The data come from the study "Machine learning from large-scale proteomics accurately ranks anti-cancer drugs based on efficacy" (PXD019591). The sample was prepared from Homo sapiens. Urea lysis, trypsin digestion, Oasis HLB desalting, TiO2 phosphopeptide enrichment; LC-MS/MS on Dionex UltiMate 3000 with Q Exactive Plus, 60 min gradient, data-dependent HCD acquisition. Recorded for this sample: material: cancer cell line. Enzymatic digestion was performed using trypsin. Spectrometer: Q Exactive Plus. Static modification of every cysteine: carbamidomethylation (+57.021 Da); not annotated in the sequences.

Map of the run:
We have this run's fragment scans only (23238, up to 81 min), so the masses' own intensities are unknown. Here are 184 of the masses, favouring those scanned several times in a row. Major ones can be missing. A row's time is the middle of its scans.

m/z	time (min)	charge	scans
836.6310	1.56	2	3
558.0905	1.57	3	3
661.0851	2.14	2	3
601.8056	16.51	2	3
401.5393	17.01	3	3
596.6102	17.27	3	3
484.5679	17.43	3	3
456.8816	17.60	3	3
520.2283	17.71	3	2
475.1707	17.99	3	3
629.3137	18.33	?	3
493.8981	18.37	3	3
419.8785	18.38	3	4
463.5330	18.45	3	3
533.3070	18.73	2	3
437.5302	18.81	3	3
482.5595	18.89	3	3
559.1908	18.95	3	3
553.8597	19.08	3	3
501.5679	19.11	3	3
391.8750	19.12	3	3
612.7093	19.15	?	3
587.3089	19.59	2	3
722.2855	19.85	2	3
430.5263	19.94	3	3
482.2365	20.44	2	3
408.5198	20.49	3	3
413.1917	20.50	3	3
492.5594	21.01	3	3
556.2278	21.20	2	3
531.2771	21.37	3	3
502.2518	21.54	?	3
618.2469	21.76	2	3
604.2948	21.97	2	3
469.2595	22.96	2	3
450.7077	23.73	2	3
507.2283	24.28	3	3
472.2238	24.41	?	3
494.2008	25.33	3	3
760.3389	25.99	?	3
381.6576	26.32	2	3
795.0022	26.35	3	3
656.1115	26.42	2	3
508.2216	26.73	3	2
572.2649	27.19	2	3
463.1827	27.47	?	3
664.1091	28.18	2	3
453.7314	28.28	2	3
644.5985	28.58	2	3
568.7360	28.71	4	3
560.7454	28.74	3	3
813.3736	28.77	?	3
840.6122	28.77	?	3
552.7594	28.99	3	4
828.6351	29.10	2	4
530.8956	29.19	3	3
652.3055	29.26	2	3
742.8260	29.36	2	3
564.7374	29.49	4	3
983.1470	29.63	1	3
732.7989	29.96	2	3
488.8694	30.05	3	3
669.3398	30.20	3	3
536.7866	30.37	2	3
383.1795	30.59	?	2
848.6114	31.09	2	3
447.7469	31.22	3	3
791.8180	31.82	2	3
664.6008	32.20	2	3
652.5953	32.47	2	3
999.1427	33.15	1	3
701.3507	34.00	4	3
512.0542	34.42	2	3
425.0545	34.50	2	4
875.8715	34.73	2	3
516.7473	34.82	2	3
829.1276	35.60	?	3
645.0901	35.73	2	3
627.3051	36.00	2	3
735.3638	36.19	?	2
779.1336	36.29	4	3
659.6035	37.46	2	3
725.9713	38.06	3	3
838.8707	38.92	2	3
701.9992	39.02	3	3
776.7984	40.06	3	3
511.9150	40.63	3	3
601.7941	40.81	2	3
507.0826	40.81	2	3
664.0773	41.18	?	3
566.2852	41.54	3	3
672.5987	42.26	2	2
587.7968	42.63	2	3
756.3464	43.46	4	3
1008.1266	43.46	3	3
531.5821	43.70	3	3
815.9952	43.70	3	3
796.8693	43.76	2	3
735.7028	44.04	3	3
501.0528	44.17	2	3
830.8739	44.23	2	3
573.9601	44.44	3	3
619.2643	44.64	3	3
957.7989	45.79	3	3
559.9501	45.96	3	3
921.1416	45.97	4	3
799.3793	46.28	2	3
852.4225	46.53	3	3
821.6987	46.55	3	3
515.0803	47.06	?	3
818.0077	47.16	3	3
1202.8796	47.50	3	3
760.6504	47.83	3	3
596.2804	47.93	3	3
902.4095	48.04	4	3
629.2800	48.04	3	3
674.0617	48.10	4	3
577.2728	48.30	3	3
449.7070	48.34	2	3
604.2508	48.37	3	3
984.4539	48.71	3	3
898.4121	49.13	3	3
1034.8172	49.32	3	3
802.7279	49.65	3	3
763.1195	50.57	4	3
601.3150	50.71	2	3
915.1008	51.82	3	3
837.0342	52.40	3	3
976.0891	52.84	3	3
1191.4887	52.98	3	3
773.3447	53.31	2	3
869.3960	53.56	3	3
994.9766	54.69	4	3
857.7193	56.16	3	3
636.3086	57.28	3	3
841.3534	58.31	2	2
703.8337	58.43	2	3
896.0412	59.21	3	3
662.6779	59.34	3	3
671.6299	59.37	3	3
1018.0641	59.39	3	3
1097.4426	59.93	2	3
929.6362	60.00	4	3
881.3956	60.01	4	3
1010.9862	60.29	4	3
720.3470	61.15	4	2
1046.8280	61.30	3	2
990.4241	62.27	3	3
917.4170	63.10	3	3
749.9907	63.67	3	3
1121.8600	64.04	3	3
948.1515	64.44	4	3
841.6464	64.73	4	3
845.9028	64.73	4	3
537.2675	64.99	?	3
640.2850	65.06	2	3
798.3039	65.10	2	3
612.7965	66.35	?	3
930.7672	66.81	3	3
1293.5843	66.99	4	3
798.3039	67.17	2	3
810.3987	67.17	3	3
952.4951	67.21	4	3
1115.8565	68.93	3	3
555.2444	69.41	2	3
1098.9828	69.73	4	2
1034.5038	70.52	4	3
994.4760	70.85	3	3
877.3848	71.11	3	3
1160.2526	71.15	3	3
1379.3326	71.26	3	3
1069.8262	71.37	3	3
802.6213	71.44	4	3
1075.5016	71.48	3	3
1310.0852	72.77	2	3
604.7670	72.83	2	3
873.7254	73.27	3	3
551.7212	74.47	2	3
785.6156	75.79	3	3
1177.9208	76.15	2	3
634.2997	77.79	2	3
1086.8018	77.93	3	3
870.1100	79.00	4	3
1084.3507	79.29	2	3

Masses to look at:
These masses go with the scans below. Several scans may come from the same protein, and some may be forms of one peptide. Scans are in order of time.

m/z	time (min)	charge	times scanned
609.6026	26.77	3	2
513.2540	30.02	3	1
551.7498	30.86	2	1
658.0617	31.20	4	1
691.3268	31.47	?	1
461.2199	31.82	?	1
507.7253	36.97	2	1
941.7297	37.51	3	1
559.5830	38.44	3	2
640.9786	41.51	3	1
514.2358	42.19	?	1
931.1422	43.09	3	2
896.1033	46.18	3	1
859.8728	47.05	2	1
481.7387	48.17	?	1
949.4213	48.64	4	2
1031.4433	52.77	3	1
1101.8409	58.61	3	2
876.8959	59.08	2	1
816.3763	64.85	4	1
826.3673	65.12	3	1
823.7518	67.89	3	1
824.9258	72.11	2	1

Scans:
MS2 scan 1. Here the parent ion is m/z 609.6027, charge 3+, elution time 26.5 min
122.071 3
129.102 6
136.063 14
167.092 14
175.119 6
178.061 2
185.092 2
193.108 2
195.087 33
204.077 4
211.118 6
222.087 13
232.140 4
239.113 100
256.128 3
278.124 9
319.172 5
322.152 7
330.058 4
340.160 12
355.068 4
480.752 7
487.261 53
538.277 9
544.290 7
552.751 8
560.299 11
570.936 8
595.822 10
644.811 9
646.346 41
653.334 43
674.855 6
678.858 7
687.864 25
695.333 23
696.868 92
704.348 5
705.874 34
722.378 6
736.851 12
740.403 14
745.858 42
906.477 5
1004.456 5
Matched peaks:
ion	m/z
y1 +R	175.119
y2 +G	232.140
y3 +S	319.172
y5 +PA	487.261
b2 +TH	239.113
b3 +T	340.160
y7-98	653.334
y11-98^2	552.751
y13-98^2	644.811
y14-98^2	695.333
y15-98^2	745.858
b3-18	322.152
a2	211.118
int. PAS	256.128
Assignment: THTTALAGRS(ph)PS(ph)PASGR
Chance of being right: 99%

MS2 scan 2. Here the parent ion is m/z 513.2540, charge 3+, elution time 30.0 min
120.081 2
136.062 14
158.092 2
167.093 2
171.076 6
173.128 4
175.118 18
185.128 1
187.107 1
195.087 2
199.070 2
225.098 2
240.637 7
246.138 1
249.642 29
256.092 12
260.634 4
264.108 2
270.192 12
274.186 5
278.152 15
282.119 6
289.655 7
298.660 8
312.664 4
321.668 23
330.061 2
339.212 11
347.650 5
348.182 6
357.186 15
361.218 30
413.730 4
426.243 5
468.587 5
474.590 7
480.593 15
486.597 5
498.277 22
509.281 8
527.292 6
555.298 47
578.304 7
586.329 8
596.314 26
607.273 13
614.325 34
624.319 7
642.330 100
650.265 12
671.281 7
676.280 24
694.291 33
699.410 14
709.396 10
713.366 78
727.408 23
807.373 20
Matched peaks:
ion	m/z
y1 +R	175.118
y2 +V	274.186
y3 +S	361.218
y4 +H	498.277
y4^2	249.642
y5 +G	555.298
y5^2	278.152
y6 +S	642.330
y6^2	321.668
y7 +A	713.366
y7^2	357.186
y8^2 +L	413.730
b2 +RL	270.192
y1-17	158.092
y4-18^2	240.637
y6-18	624.319
y6-18^2	312.664
y7-18^2	348.182
b3-98	339.212
b4-98	426.243
b5-98	527.292
b6-98	614.325
b6-18	694.291
b6-18^2	347.650
b7-98	727.408
b7-18	807.373
precursor-98^3	480.593
int. GH-28	167.093
int. LA	185.128
int. SV	187.107
int. GH	195.087
int. HS	225.098
int. SGH-18	264.108
int. SGH	282.119
Assignment: RLS(ph)STSLASGHSVR
Chance of being right: 55%
Other candidates: RLSS(ph)TSLASGHSVR (30%); RLSST(ph)SLASGHSVR (5%)

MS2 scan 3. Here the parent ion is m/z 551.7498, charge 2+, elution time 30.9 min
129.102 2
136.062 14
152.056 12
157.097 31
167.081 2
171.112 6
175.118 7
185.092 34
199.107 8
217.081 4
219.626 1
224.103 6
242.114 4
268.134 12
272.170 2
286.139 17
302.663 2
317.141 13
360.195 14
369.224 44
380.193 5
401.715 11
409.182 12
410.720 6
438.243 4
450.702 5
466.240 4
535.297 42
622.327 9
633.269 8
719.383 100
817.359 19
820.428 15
Matched peaks:
ion	m/z
y1 +R	175.118
y2 +P	272.170
y3 +P	369.224
y5 +PS(ph)	633.269
y5^2	317.141
y7 +PS	817.359
y7^2	409.182
b2 +SP	185.092
b3 +T	286.139
y4-98	438.243
y5-98	535.297
y6-98	622.327
y7-98	719.383
y7-98^2	360.195
y8-98	820.428
y8-98^2	410.720
y8-18^2	450.702
b2-18	167.081
a2	157.097
int. PT-28	171.112
int. PT	199.107
Assignment: SPTPSPS(ph)PPR
Chance of being right: 99%

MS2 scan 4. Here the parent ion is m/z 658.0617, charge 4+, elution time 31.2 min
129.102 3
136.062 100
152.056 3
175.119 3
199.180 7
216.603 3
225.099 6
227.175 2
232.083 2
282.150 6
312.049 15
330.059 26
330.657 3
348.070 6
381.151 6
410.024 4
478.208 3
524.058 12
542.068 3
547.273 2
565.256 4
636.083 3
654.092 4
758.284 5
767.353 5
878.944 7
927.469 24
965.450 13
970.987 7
Matched peaks:
ion	m/z
y1 +R	175.119
y5	565.256
y7 +TT	767.353
y9 +PT	965.450
y10^2 +K	547.273
y17^2	878.944
y18^2 +P	927.469
y19^2 +S	970.987
b2 +HS	225.099
b4-98	381.151
b5-98	478.208
b7-18	758.284
Assignment: HSSS(ph)PLSPGGPTHLTKPTTTSSSER
Chance of being right: 70%
Other candidates: HSS(ph)SPLSPGGPTHLTKPTTTSSSER (20%); none of these (10%)

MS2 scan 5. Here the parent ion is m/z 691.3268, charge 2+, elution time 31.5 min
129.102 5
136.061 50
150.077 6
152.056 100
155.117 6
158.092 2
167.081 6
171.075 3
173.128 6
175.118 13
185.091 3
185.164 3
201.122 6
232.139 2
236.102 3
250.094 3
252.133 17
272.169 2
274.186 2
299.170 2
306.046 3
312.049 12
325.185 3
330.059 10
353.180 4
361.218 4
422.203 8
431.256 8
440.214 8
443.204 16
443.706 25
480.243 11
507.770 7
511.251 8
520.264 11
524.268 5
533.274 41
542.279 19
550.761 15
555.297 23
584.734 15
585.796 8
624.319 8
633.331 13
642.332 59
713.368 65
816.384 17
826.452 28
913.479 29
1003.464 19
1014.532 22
Matched peaks:
ion	m/z
y1 +R	175.118
y2 +V	274.186
y3 +S	361.218
y5 +GH	555.297
y6 +S	642.332
y7 +A	713.368
y8 +L	826.452
y9 +S	913.479
y10 +T	1014.532
y10^2	507.770
b2 +LS	201.122
y1-17	158.092
y6-18	624.319
y11-98^2	542.279
y12-98^2	585.796
a2	173.128
Assignment: LSS(ph)TSLASGHSVR
Chance of being right: 99%

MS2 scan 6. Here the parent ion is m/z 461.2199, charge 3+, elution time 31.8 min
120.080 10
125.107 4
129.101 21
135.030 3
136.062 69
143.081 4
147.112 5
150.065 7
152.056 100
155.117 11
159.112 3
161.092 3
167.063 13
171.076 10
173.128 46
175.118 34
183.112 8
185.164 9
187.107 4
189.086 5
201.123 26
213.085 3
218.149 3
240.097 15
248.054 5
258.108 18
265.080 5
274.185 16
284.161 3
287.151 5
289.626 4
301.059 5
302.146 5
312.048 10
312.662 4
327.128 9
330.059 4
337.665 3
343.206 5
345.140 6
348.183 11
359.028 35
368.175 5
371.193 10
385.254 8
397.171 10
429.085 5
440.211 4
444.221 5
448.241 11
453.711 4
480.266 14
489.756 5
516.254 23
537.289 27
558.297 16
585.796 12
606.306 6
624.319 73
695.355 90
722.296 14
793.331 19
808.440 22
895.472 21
Same neutral mass as scan 5, in a different charge state and at about the same time. A modification may sit on another residue here, which would move the fragments between the two sites. The peaks in common include scan 5's b2, y1 and y2.
Matched peaks:
ion	m/z
y1 +R	175.118
y2 +V	274.185
y4^2 +HS(ph)	289.626
y6 +SG	722.296
y7 +A	793.331
y7^2	397.171
y8^2 +L	453.711
b2 +LS	201.123
y3-98	343.206
y4-98	480.266
y5-98	537.289
y6-98	624.319
y6-98^2	312.662
y7-98	695.355
y7-98^2	348.183
y8-98	808.440
y9-98	895.472
y9-98^2	448.241
y12-98^2	585.796
b2-18	183.112
b4-18	371.193
a2	173.128
int. ST-28	161.092
int. ST-18	171.076
int. ST	189.086
Assignment: LSSTSLASGHS(ph)VR
Chance of being right: 99%

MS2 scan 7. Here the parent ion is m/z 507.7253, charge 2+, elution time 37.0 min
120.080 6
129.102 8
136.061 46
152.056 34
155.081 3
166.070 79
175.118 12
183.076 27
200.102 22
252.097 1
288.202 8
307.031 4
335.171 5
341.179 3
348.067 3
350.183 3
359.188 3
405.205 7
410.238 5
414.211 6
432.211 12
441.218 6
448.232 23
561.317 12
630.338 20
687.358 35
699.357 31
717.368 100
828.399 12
Matched peaks:
ion	m/z
y1 +R	175.118
y2 +L	288.202
y3 +C	448.232
y4 +L	561.317
b2 +AQ	200.102
y5-98	630.338
y6-98	717.368
y6-98^2	359.188
b2-17	183.076
Assignment: AQSS(ph)LCLR
Chance of being right: 90%
Other candidates: AQS(ph)SLCLR (5%)

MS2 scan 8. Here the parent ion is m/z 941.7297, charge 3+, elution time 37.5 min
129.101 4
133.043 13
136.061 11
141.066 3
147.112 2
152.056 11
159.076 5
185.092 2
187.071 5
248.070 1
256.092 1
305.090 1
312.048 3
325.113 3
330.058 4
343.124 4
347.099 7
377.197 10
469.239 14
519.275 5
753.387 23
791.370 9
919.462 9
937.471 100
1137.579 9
Matched peaks:
ion	m/z
y1 +K	147.112
y5	519.275
y7 +PH	753.387
y7^2	377.197
y9 +PS	937.471
y9^2	469.239
y11 +SI	1137.579
b2 +GE	187.071
b3 +C	347.099
y1-18	129.101
y9-18	919.462
a2	159.076
int. PS	185.092
int. CS	248.070
int. CSG	305.090
imm C(cam)	133.043
Assignment: GECSGPATVNNSS(ph)DTESIPSPHTEAAK
Chance of being right: 25%
Other candidates: GECSGPATVNNS(ph)SDTESIPSPHTEAAK (25%); GECS(ph)GPATVNNSSDTESIPSPHTEAAK (15%); GECSGPAT(ph)VNNSSDTESIPSPHTEAAK (10%); none of these (25%)

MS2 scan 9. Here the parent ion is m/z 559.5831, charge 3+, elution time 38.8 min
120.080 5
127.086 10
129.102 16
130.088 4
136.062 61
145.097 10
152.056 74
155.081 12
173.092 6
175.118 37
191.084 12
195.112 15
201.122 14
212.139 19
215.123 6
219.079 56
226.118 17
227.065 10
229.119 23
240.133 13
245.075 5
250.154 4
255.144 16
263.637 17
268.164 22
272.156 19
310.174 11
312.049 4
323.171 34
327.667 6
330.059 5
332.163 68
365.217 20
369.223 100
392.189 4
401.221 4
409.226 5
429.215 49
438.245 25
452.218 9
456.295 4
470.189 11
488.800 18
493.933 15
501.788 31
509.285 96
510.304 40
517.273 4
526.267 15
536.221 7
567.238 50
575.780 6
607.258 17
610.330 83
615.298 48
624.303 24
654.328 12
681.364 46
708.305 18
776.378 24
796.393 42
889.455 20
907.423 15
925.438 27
Matched peaks:
ion	m/z
y1 +R	175.118
y3 +PP	369.223
y4 +S(ph)	536.221
y5 +A	607.258
y6 +T	708.305
b2 +M(ox)A	219.079
b3 +L	332.163
b4 +P	429.215
b5 +P	526.267
b6 +Q	654.328
y2-17	255.144
y4-98	438.245
y5-98	509.285
y6-98	610.330
y7-98	681.364
y8-98	796.393
y9-98	925.438
y10-18^2	567.238
y11-98^2	575.780
y12-98^2	624.303
b2-64	155.081
b3-64	268.164
b4-64	365.217
a2	191.084
a4	401.221
int. AT-28	145.097
int. AT	173.092
int. PP	195.112
int. PQ	226.118
int. ED-18	227.065
int. ED	245.075
int. PPQ	323.171
int. PQED	470.189
Assignment: M(ox)ALPPQEDATAS(ph)PPR
Chance of being right: 99%

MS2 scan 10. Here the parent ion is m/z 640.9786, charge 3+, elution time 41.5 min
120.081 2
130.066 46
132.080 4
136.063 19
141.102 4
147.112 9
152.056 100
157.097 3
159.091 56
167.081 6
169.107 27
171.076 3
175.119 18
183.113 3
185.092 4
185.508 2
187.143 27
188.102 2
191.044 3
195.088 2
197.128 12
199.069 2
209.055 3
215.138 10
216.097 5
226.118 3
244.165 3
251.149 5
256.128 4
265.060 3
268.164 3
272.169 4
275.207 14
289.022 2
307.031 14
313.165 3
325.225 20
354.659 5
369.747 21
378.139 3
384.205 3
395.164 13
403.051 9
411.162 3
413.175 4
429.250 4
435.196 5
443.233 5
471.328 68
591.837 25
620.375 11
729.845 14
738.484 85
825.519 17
Matched peaks:
ion	m/z
y1 +K	147.112
y2 +K	275.207
y4 +PV	471.328
y7 +PAV	738.484
y7^2	369.747
y8 +S	825.519
b2 +QS	216.097
b2-17	199.069
b4-98	413.175
a2	188.102
int. SPA	256.128
int. PAV	268.164
int. PVK	325.225
imm W	159.091
Assignment: QSQS(ph)PSTNWSPAVPVKK
Chance of being right: 80%
Other candidates: none of these (20%)

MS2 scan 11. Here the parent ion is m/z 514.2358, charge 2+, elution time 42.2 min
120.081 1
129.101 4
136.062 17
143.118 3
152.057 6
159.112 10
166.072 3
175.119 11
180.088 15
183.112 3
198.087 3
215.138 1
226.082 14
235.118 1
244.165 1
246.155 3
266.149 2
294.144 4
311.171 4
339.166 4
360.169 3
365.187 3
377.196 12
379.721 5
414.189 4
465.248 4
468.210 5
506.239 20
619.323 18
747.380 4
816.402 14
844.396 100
Matched peaks:
ion	m/z
y1 +R	175.119
y2 +A	246.155
y3 +M	377.196
y4 +E	506.239
y5 +L	619.323
y6 +Q	747.380
y3-17	360.169
y6-18^2	365.187
y7-98	816.402
b2-98	183.112
b3-98	311.171
precursor-98^2	465.248
Assignment: IS(ph)QLEMAR
Chance of being right: 99%

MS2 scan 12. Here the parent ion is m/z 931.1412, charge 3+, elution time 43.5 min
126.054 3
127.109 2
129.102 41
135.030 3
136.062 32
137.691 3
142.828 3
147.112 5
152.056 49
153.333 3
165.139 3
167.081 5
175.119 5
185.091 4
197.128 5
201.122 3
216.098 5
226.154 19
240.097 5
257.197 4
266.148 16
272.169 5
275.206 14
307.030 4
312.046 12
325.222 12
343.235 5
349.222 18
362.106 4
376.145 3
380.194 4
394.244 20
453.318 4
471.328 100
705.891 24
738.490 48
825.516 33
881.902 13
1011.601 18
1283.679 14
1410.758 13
Matched peaks:
ion	m/z
y1 +K	147.112
y2 +K	275.206
y4 +PV	471.328
y7 +PAV	738.490
y8 +S	825.516
y9 +W	1011.601
y13	1410.758
y13^2	705.891
b2 +KP	226.154
b4 +PA	394.244
y1-18	129.102
y2-18	257.197
y4-18	453.318
b13-98	1283.679
b17-18^2	881.902
int. PS-18	167.081
int. PS	185.091
int. PV	197.128
int. QS	216.098
int. PPA	266.148
int. PVK	325.222
Assignment: KPPAPPSPVQSQS(ph)PSTNWSPAVPVKK
Chance of being right: 45%
Other candidates: KPPAPPS(ph)PVQSQSPSTNWSPAVPVKK (35%); KPPAPPSPVQS(ph)QSPSTNWSPAVPVKK (10%)

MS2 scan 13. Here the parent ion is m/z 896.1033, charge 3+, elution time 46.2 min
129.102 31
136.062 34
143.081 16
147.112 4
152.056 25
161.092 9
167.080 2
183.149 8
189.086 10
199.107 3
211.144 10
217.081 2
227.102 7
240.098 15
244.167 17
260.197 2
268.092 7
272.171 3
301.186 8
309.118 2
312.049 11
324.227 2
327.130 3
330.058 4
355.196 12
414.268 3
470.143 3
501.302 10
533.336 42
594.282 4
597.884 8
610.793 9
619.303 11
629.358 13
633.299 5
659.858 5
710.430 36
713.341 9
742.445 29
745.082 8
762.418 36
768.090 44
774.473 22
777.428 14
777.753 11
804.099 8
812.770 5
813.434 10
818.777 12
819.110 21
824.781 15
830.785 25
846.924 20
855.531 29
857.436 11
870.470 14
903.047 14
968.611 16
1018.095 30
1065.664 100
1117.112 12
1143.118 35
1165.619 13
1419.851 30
Matched peaks:
ion	m/z
y1 +K	147.112
y2 +P	244.167
y3 +G	301.186
y4 +L	414.268
y5 +S	501.302
y6 +Q	629.358
y7 +L	742.445
y8 +I	855.531
y9 +L	968.611
y10 +P	1065.664
y10^2	533.336
y13 +PEK	1419.851
y13^2	710.430
y14^2 +K	774.473
y16^2 +EK	903.047
y18^2 +TE	1018.095
b2 +TS	189.086
y1-18	129.102
y20-98^2	1117.112
a2	161.092
int. PL-28	183.149
int. PE-28	199.107
int. PL	211.144
int. PE	227.102
int. PLI	324.227
int. KPE	355.196
Assignment: TSS(ph)S(ph)ETEEKKPEKPLILQSLGPK
Chance of being right: 60%
Other candidates: T(ph)SSS(ph)ETEEKKPEKPLILQSLGPK (10%); T(ph)S(ph)SSETEEKKPEKPLILQSLGPK (5%); T(ph)SS(ph)SETEEKKPEKPLILQSLGPK (5%); none of these (20%)

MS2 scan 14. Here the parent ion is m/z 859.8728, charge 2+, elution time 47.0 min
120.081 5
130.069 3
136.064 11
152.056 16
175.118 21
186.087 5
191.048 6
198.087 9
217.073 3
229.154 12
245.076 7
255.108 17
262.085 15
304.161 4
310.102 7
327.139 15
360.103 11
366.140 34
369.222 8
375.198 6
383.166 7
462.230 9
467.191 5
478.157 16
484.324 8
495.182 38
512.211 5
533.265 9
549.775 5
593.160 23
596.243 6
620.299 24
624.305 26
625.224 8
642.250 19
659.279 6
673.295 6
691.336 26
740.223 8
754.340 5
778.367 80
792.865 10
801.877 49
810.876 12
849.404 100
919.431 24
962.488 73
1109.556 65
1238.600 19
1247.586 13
Matched peaks:
ion	m/z
y1 +R	175.118
y2 +E	304.161
y3 +A	375.198
y4 +S	462.230
y5 +A	533.265
y6 +S	620.299
y7 +A	691.336
y8 +S	778.367
y9 +A	849.404
y10 +L	962.488
y11 +F	1109.556
y12 +E	1238.600
b2 +QG	186.087
b3-98	255.108
b4-98	383.166
b5-98	512.211
b5-17	593.160
b6-98	659.279
b6-17	740.223
precursor-98^2	810.876
imm F	120.081
Assignment: QGS(ph)QEFLASASASAER
Chance of being right: 99%

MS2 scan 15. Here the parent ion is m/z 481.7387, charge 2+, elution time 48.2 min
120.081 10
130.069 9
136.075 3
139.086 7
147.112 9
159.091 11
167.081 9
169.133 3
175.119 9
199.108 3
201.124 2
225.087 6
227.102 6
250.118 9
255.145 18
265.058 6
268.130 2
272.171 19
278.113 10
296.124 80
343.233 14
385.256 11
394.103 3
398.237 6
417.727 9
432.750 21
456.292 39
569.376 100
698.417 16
Matched peaks:
ion	m/z
y1 +R	175.119
y2 +P	272.171
y3 +L	385.256
y4 +A	456.292
y5 +L	569.376
y6 +E	698.417
y7^2 +P	398.237
b2 +S(ph)P	265.058
b3 +E	394.103
y2-17	255.145
b2-98	167.081
b3-98	296.124
precursor-98^2	432.750
int. PE-28	199.108
int. PE	227.102
Assignment: S(ph)PELALPR
Chance of being right: 99%

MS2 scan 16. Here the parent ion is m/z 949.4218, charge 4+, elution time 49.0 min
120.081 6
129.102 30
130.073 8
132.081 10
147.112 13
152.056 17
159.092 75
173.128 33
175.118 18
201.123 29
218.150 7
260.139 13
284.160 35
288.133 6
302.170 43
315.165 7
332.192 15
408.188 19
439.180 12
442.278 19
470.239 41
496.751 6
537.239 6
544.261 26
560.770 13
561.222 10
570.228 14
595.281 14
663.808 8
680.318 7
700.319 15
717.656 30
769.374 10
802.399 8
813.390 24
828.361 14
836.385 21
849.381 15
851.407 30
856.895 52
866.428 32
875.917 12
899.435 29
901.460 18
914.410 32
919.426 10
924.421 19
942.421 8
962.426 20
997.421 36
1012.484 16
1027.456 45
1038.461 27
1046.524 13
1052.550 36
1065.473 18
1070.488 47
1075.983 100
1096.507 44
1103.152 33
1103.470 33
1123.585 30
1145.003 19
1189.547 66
Matched peaks:
ion	m/z
y1 +K	147.112
y2 +A	218.150
y3 +N	332.192
y10	1189.547
y10^2	595.281
y11^2 +H	663.808
y15^2	856.895
y16^2 +N(deam)	914.410
y18^2 +PE	1027.456
y19^2 +P	1075.983
y19^3	717.656
y31^3	1103.152
b2 +SL	201.123
b3 +T	302.170
y1-18	129.102
y3-17	315.165
b3-18	284.160
b4-18	470.239
a2	173.128
int. TW-28	260.139
int. TW	288.133
int. PPEN(deam)	439.180
imm W	159.092
Assignment: SLTWPPSGS(ph)PSHAGTTPPEN(deam)GLSEHPCETEQINAK
Chance of being right: 90%

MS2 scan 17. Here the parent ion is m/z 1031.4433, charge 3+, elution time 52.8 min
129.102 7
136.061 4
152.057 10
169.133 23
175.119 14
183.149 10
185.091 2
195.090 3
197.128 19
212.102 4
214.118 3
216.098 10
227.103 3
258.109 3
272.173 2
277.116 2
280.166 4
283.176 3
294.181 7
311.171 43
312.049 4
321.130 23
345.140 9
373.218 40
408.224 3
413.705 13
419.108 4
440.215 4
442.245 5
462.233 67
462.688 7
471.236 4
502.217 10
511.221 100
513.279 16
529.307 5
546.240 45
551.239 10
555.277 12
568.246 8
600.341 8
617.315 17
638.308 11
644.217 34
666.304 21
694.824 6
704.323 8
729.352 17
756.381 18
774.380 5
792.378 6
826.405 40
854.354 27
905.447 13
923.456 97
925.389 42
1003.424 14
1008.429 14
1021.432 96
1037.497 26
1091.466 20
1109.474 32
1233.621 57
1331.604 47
Matched peaks:
ion	m/z
y1 +R	175.119
y3 +PT	373.218
y8^2	462.688
y9 +P	1021.432
y9^2	511.221
y10^2 +N	568.246
y12 +PV	1331.604
y12^2	666.304
b2 +HG	195.090
b4 +GS(ph)	419.108
b6 +PQ	644.217
b8 +PL	854.354
b9 +A	925.389
y4-98	442.245
y5-98	513.279
y7-98	729.352
y8-98	826.405
y8-98^2	413.705
y9-98	923.456
y9-18	1003.424
y9-98^2	462.233
y9-18^2	502.217
y10-98	1037.497
y12-98	1233.621
y12-98^2	617.315
b4-98	321.130
b6-98	546.240
b8-98	756.381
b10-18	1008.429
b11-98	1109.474
int. PV-28	169.133
int. PS	185.091
int. PV	197.128
int. NP	212.102
int. VN	214.118
int. SQ	216.098
int. EP	227.103
int. QE	258.109
int. PVN	311.171
int. SQE	345.140
int. PVNP	408.224
int. EPVN	440.215
int. PLSQE	555.277
Assignment: HGGS(ph)PQPLATT(ph)PLSQEPVNPPSEAS(ph)PTR
Chance of being right: 55%
Other candidates: HGGS(ph)PQPLATTPLS(ph)QEPVNPPSEAS(ph)PTR (20%); HGGS(ph)PQPLAT(ph)TPLSQEPVNPPSEAS(ph)PTR (20%)

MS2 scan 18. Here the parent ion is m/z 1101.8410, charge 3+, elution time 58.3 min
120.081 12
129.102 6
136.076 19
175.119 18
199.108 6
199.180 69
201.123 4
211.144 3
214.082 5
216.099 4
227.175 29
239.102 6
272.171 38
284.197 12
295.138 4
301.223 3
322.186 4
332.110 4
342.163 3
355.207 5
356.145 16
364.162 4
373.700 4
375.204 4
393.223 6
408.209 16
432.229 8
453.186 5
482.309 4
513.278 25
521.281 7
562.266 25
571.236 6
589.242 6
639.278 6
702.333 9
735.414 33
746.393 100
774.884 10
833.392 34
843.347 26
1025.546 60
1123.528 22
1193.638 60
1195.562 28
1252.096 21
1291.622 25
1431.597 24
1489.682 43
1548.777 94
Matched peaks:
ion	m/z
y1 +R	175.119
y2 +F	322.186
y3 +A	393.223
y4 +Q	521.281
y6 +PQ	746.393
y6^2	373.700
y9 +PLS(ph)	1123.528
y9^2	562.266
y11 +PA	1291.622
b2 +LL	227.175
b3 +G	284.197
b7	702.333
y7-98^2	408.209
y9-98	1025.546
y9-98^2	513.278
y11-98	1193.638
y14-98	1548.777
y14-98^2	774.884
a2	199.180
int. LS	201.123
int. LP	211.144
int. SED	332.110
int. PEE	356.145
imm F	120.081
Assignment: LLGSSEDLSSDSESHLPEEPAPLS(ph)PQQAFR
Chance of being right: 90%

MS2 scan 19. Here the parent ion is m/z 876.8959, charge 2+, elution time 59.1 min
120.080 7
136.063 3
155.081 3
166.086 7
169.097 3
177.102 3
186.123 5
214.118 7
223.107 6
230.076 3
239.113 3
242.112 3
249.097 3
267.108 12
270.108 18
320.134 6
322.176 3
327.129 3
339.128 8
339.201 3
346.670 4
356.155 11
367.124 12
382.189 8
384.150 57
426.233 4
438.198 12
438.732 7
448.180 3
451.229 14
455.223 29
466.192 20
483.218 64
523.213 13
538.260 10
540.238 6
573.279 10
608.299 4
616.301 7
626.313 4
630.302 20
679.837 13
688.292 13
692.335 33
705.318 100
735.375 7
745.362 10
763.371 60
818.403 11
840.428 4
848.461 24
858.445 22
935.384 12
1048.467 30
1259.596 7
Matched peaks: nothing assigned
Assignment: no reliable match

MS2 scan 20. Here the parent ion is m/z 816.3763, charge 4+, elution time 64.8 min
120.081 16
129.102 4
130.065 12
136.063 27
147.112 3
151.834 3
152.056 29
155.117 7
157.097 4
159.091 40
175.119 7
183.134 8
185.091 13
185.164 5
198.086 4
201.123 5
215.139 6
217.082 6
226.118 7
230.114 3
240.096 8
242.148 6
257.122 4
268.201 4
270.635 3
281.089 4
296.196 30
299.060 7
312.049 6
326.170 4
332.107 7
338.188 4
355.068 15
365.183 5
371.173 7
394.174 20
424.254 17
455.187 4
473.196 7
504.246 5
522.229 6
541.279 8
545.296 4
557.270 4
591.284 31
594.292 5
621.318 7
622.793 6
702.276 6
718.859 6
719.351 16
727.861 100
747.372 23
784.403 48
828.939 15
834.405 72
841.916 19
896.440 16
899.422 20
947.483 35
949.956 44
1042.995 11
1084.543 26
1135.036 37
Matched peaks:
ion	m/z
y1 +R	175.119
y6	591.284
y8 +GV	747.372
y9 +S	834.405
y10 +L	947.483
y11 +H	1084.543
y12^2 +C	622.793
y14^2 +PL	727.861
y15^2 +L	784.403
y16^2 +D	841.916
y17^2 +D	899.422
y18^2 +T	949.956
y19^2 +W	1042.995
y21^2 +PS	1135.036
b2 +S(ph)L	281.089
b3 +L	394.174
b4 +Q	522.229
y8-18^2	365.183
y14-18^2	718.859
y14-17^2	719.351
b3-98	296.196
b4-98	424.254
b8-98	896.440
int. GV-28	129.102
int. GV	157.097
int. PS	185.091
int. LS	201.123
int. SE	217.082
int. QP	226.118
int. LQ	242.148
int. QQ	257.122
int. DLP	326.170
int. TDD	332.107
int. PSW	371.173
int. QSEQ	473.196
int. PLCHL	621.318
int. PSWTDD	702.276
imm W	159.091
Assignment: S(ph)LLQSEQQPSWTDDLPLCHLSGVGSASNR
Chance of being right: 98%

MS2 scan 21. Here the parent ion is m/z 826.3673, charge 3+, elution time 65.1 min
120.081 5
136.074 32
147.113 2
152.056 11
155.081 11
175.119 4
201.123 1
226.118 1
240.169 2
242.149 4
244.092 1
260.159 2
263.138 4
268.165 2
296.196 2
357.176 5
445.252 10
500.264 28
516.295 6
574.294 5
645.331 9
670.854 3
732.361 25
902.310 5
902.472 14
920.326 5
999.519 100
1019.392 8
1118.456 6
Matched peaks:
ion	m/z
y1 +R	175.119
y4 +GNV	445.252
y5 +E	574.294
y6 +A	645.331
y7 +S	732.361
y9 +GI	902.472
y10 +P	999.519
y10^2	500.264
b8-98	920.326
b9-98	1019.392
b10-98	1118.456
int. PG	155.081
int. IS	201.123
int. VY	263.138
int. PGI	268.165
imm F	120.081
imm Y	136.074
Assignment: DFSDEEQS(ph)VVYVPGISAEGNVR
Chance of being right: 45%
Other candidates: DFS(ph)DEEQSVVYVPGISAEGNVR (40%); DFSDEEQSVVY(ph)VPGISAEGNVR (5%)

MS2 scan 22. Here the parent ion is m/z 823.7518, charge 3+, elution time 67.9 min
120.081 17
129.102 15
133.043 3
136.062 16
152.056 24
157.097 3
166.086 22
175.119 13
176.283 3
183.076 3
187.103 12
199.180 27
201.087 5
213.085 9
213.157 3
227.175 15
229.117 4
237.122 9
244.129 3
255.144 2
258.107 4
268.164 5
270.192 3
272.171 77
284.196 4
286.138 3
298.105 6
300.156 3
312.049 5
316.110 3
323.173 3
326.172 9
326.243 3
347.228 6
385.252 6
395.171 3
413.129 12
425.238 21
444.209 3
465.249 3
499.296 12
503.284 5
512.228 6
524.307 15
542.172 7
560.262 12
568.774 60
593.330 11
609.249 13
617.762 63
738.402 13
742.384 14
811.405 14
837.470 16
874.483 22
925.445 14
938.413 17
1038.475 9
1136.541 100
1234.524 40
Matched peaks:
ion	m/z
y1 +R	175.119
y2 +P	272.171
y3 +I	385.252
y4 +N	499.296
y6 +NE	742.384
y10	1234.524
y10^2	617.762
b2 +LI	227.175
b3 +G	284.196
b7	738.402
b8 +V	837.470
y2-17	255.144
y7-98	811.405
y8-98	925.445
y10-98	1136.541
y10-98^2	568.774
y10-17^2	609.249
a2	199.180
int. PD	213.085
int. LV	213.157
int. DL	229.117
int. IGE	300.156
int. PDL	326.172
int. PDLV	425.238
int. PDLVV	524.307
Assignment: LIGEPDLVVSVIPNNS(ph)NENIPR
Chance of being right: 99%

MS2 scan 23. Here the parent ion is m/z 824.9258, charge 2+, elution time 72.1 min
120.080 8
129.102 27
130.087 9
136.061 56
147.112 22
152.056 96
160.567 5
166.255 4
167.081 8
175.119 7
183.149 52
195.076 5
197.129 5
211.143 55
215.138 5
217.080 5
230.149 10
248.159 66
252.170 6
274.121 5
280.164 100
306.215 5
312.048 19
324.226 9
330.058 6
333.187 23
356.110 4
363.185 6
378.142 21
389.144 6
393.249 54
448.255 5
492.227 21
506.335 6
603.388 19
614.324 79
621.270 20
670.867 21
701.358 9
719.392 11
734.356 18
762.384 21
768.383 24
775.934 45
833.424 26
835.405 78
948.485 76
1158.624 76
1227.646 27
Matched peaks:
ion	m/z
y1 +K	147.112
y2 +T	248.159
y3 +D	363.185
y4 +E	492.227
y5 +E	621.270
y6 +L	734.356
y7 +T	835.405
y8 +I	948.485
y10 +PI	1158.624
y13^2 +PLS(ph)	768.383
b2 +LP	211.143
b3 +L	324.226
b6 +S(ph)PI	701.358
y1-18	129.102
y1-17	130.087
y2-18	230.149
y11-98	1227.646
y11-98^2	614.324
y12-98^2	670.867
y13-98^2	719.392
b3-18	306.215
b4-98	393.249
b6-98	603.388
a2	183.149
precursor-98^2	775.934
int. IT-18	197.129
int. IT	215.138
int. DT	217.080
int. PLS(ph)	378.142
Assignment: LPLS(ph)PIITLEEDTK
Chance of being right: 99%

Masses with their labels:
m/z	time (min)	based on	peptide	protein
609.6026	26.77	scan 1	THTTALAGRS(ph)PS(ph)PASGR	SRRM2
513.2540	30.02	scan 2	RLS(ph)STSLASGHSVR (site uncertain)	PRKD2
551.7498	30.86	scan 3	SPTPSPS(ph)PPR	SRRM1
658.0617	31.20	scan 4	HSSS(ph)PLSPGGPTHLTKPTTTSSSER (site uncertain)	NCOR2
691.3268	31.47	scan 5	LSS(ph)TSLASGHSVR	PRKD2
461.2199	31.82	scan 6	LSSTSLASGHS(ph)VR	PRKD2
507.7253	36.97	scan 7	AQSS(ph)LCLR (site uncertain)	CCDC88B
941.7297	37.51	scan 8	GECSGPATVNNSS(ph)DTESIPSPHTEAAK (only a guess)	NCOR2, if the peptide is right
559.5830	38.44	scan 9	M(ox)ALPPQEDATAS(ph)PPR	SRRM2
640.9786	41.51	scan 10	QSQS(ph)PSTNWSPAVPVKK (uncertain)	SRRM1, if the peptide is right
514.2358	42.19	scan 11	IS(ph)QLEMAR	MSN
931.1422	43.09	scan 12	KPPAPPSPVQSQS(ph)PSTNWSPAVPVKK (site uncertain)	SRRM1
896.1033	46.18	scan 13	TSS(ph)S(ph)ETEEKKPEKPLILQSLGPK (site uncertain)	CD2AP
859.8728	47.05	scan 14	QGS(ph)QEFLASASASAER	ZC3HAV1
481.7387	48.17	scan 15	S(ph)PELALPR	PSMB8
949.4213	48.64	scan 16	SLTWPPSGS(ph)PSHAGTTPPEN(deam)GLSEHPCETEQINAK	SP100
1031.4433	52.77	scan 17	HGGS(ph)PQPLATT(ph)PLSQEPVNPPSEAS(ph)PTR (site uncertain)	SRRM2
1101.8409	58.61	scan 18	LLGSSEDLSSDSESHLPEEPAPLS(ph)PQQAFR	TBC1D1
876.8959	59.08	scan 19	unknown	-
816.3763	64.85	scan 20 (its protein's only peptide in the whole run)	S(ph)LLQSEQQPSWTDDLPLCHLSGVGSASNR	TAB1 (rests on one peptide)
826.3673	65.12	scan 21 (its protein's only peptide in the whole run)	DFSDEEQS(ph)VVYVPGISAEGNVR (site uncertain)	KIAA1328 (rests on one peptide)
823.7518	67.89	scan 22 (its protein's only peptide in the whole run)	LIGEPDLVVSVIPNNS(ph)NENIPR	RMI1 (rests on one peptide)
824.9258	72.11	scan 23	LPLS(ph)PIITLEEDTK	NHSL2

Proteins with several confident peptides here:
- Scans 1, 9 and 17: 3 peptides of Serine/arginine repetitive matrix protein 2 (SRRM2, Q9UQ35). These scans cover residues 286-302, 374-401 and 1168-1182 of its 2752 residues.
- Scans 2, 5 and 6: 2 peptides of Serine/threonine-protein kinase D2 (PRKD2, Q9BZL6). These scans cover residues 195-208 of its 878 residues.
- Scans 3 and 12: 2 peptides of Serine/arginine repetitive matrix protein 1 (SRRM1, Q8IYB3). These scans cover residues 763-788 and 791-800 of its 904 residues. Scan 10 may belong here too.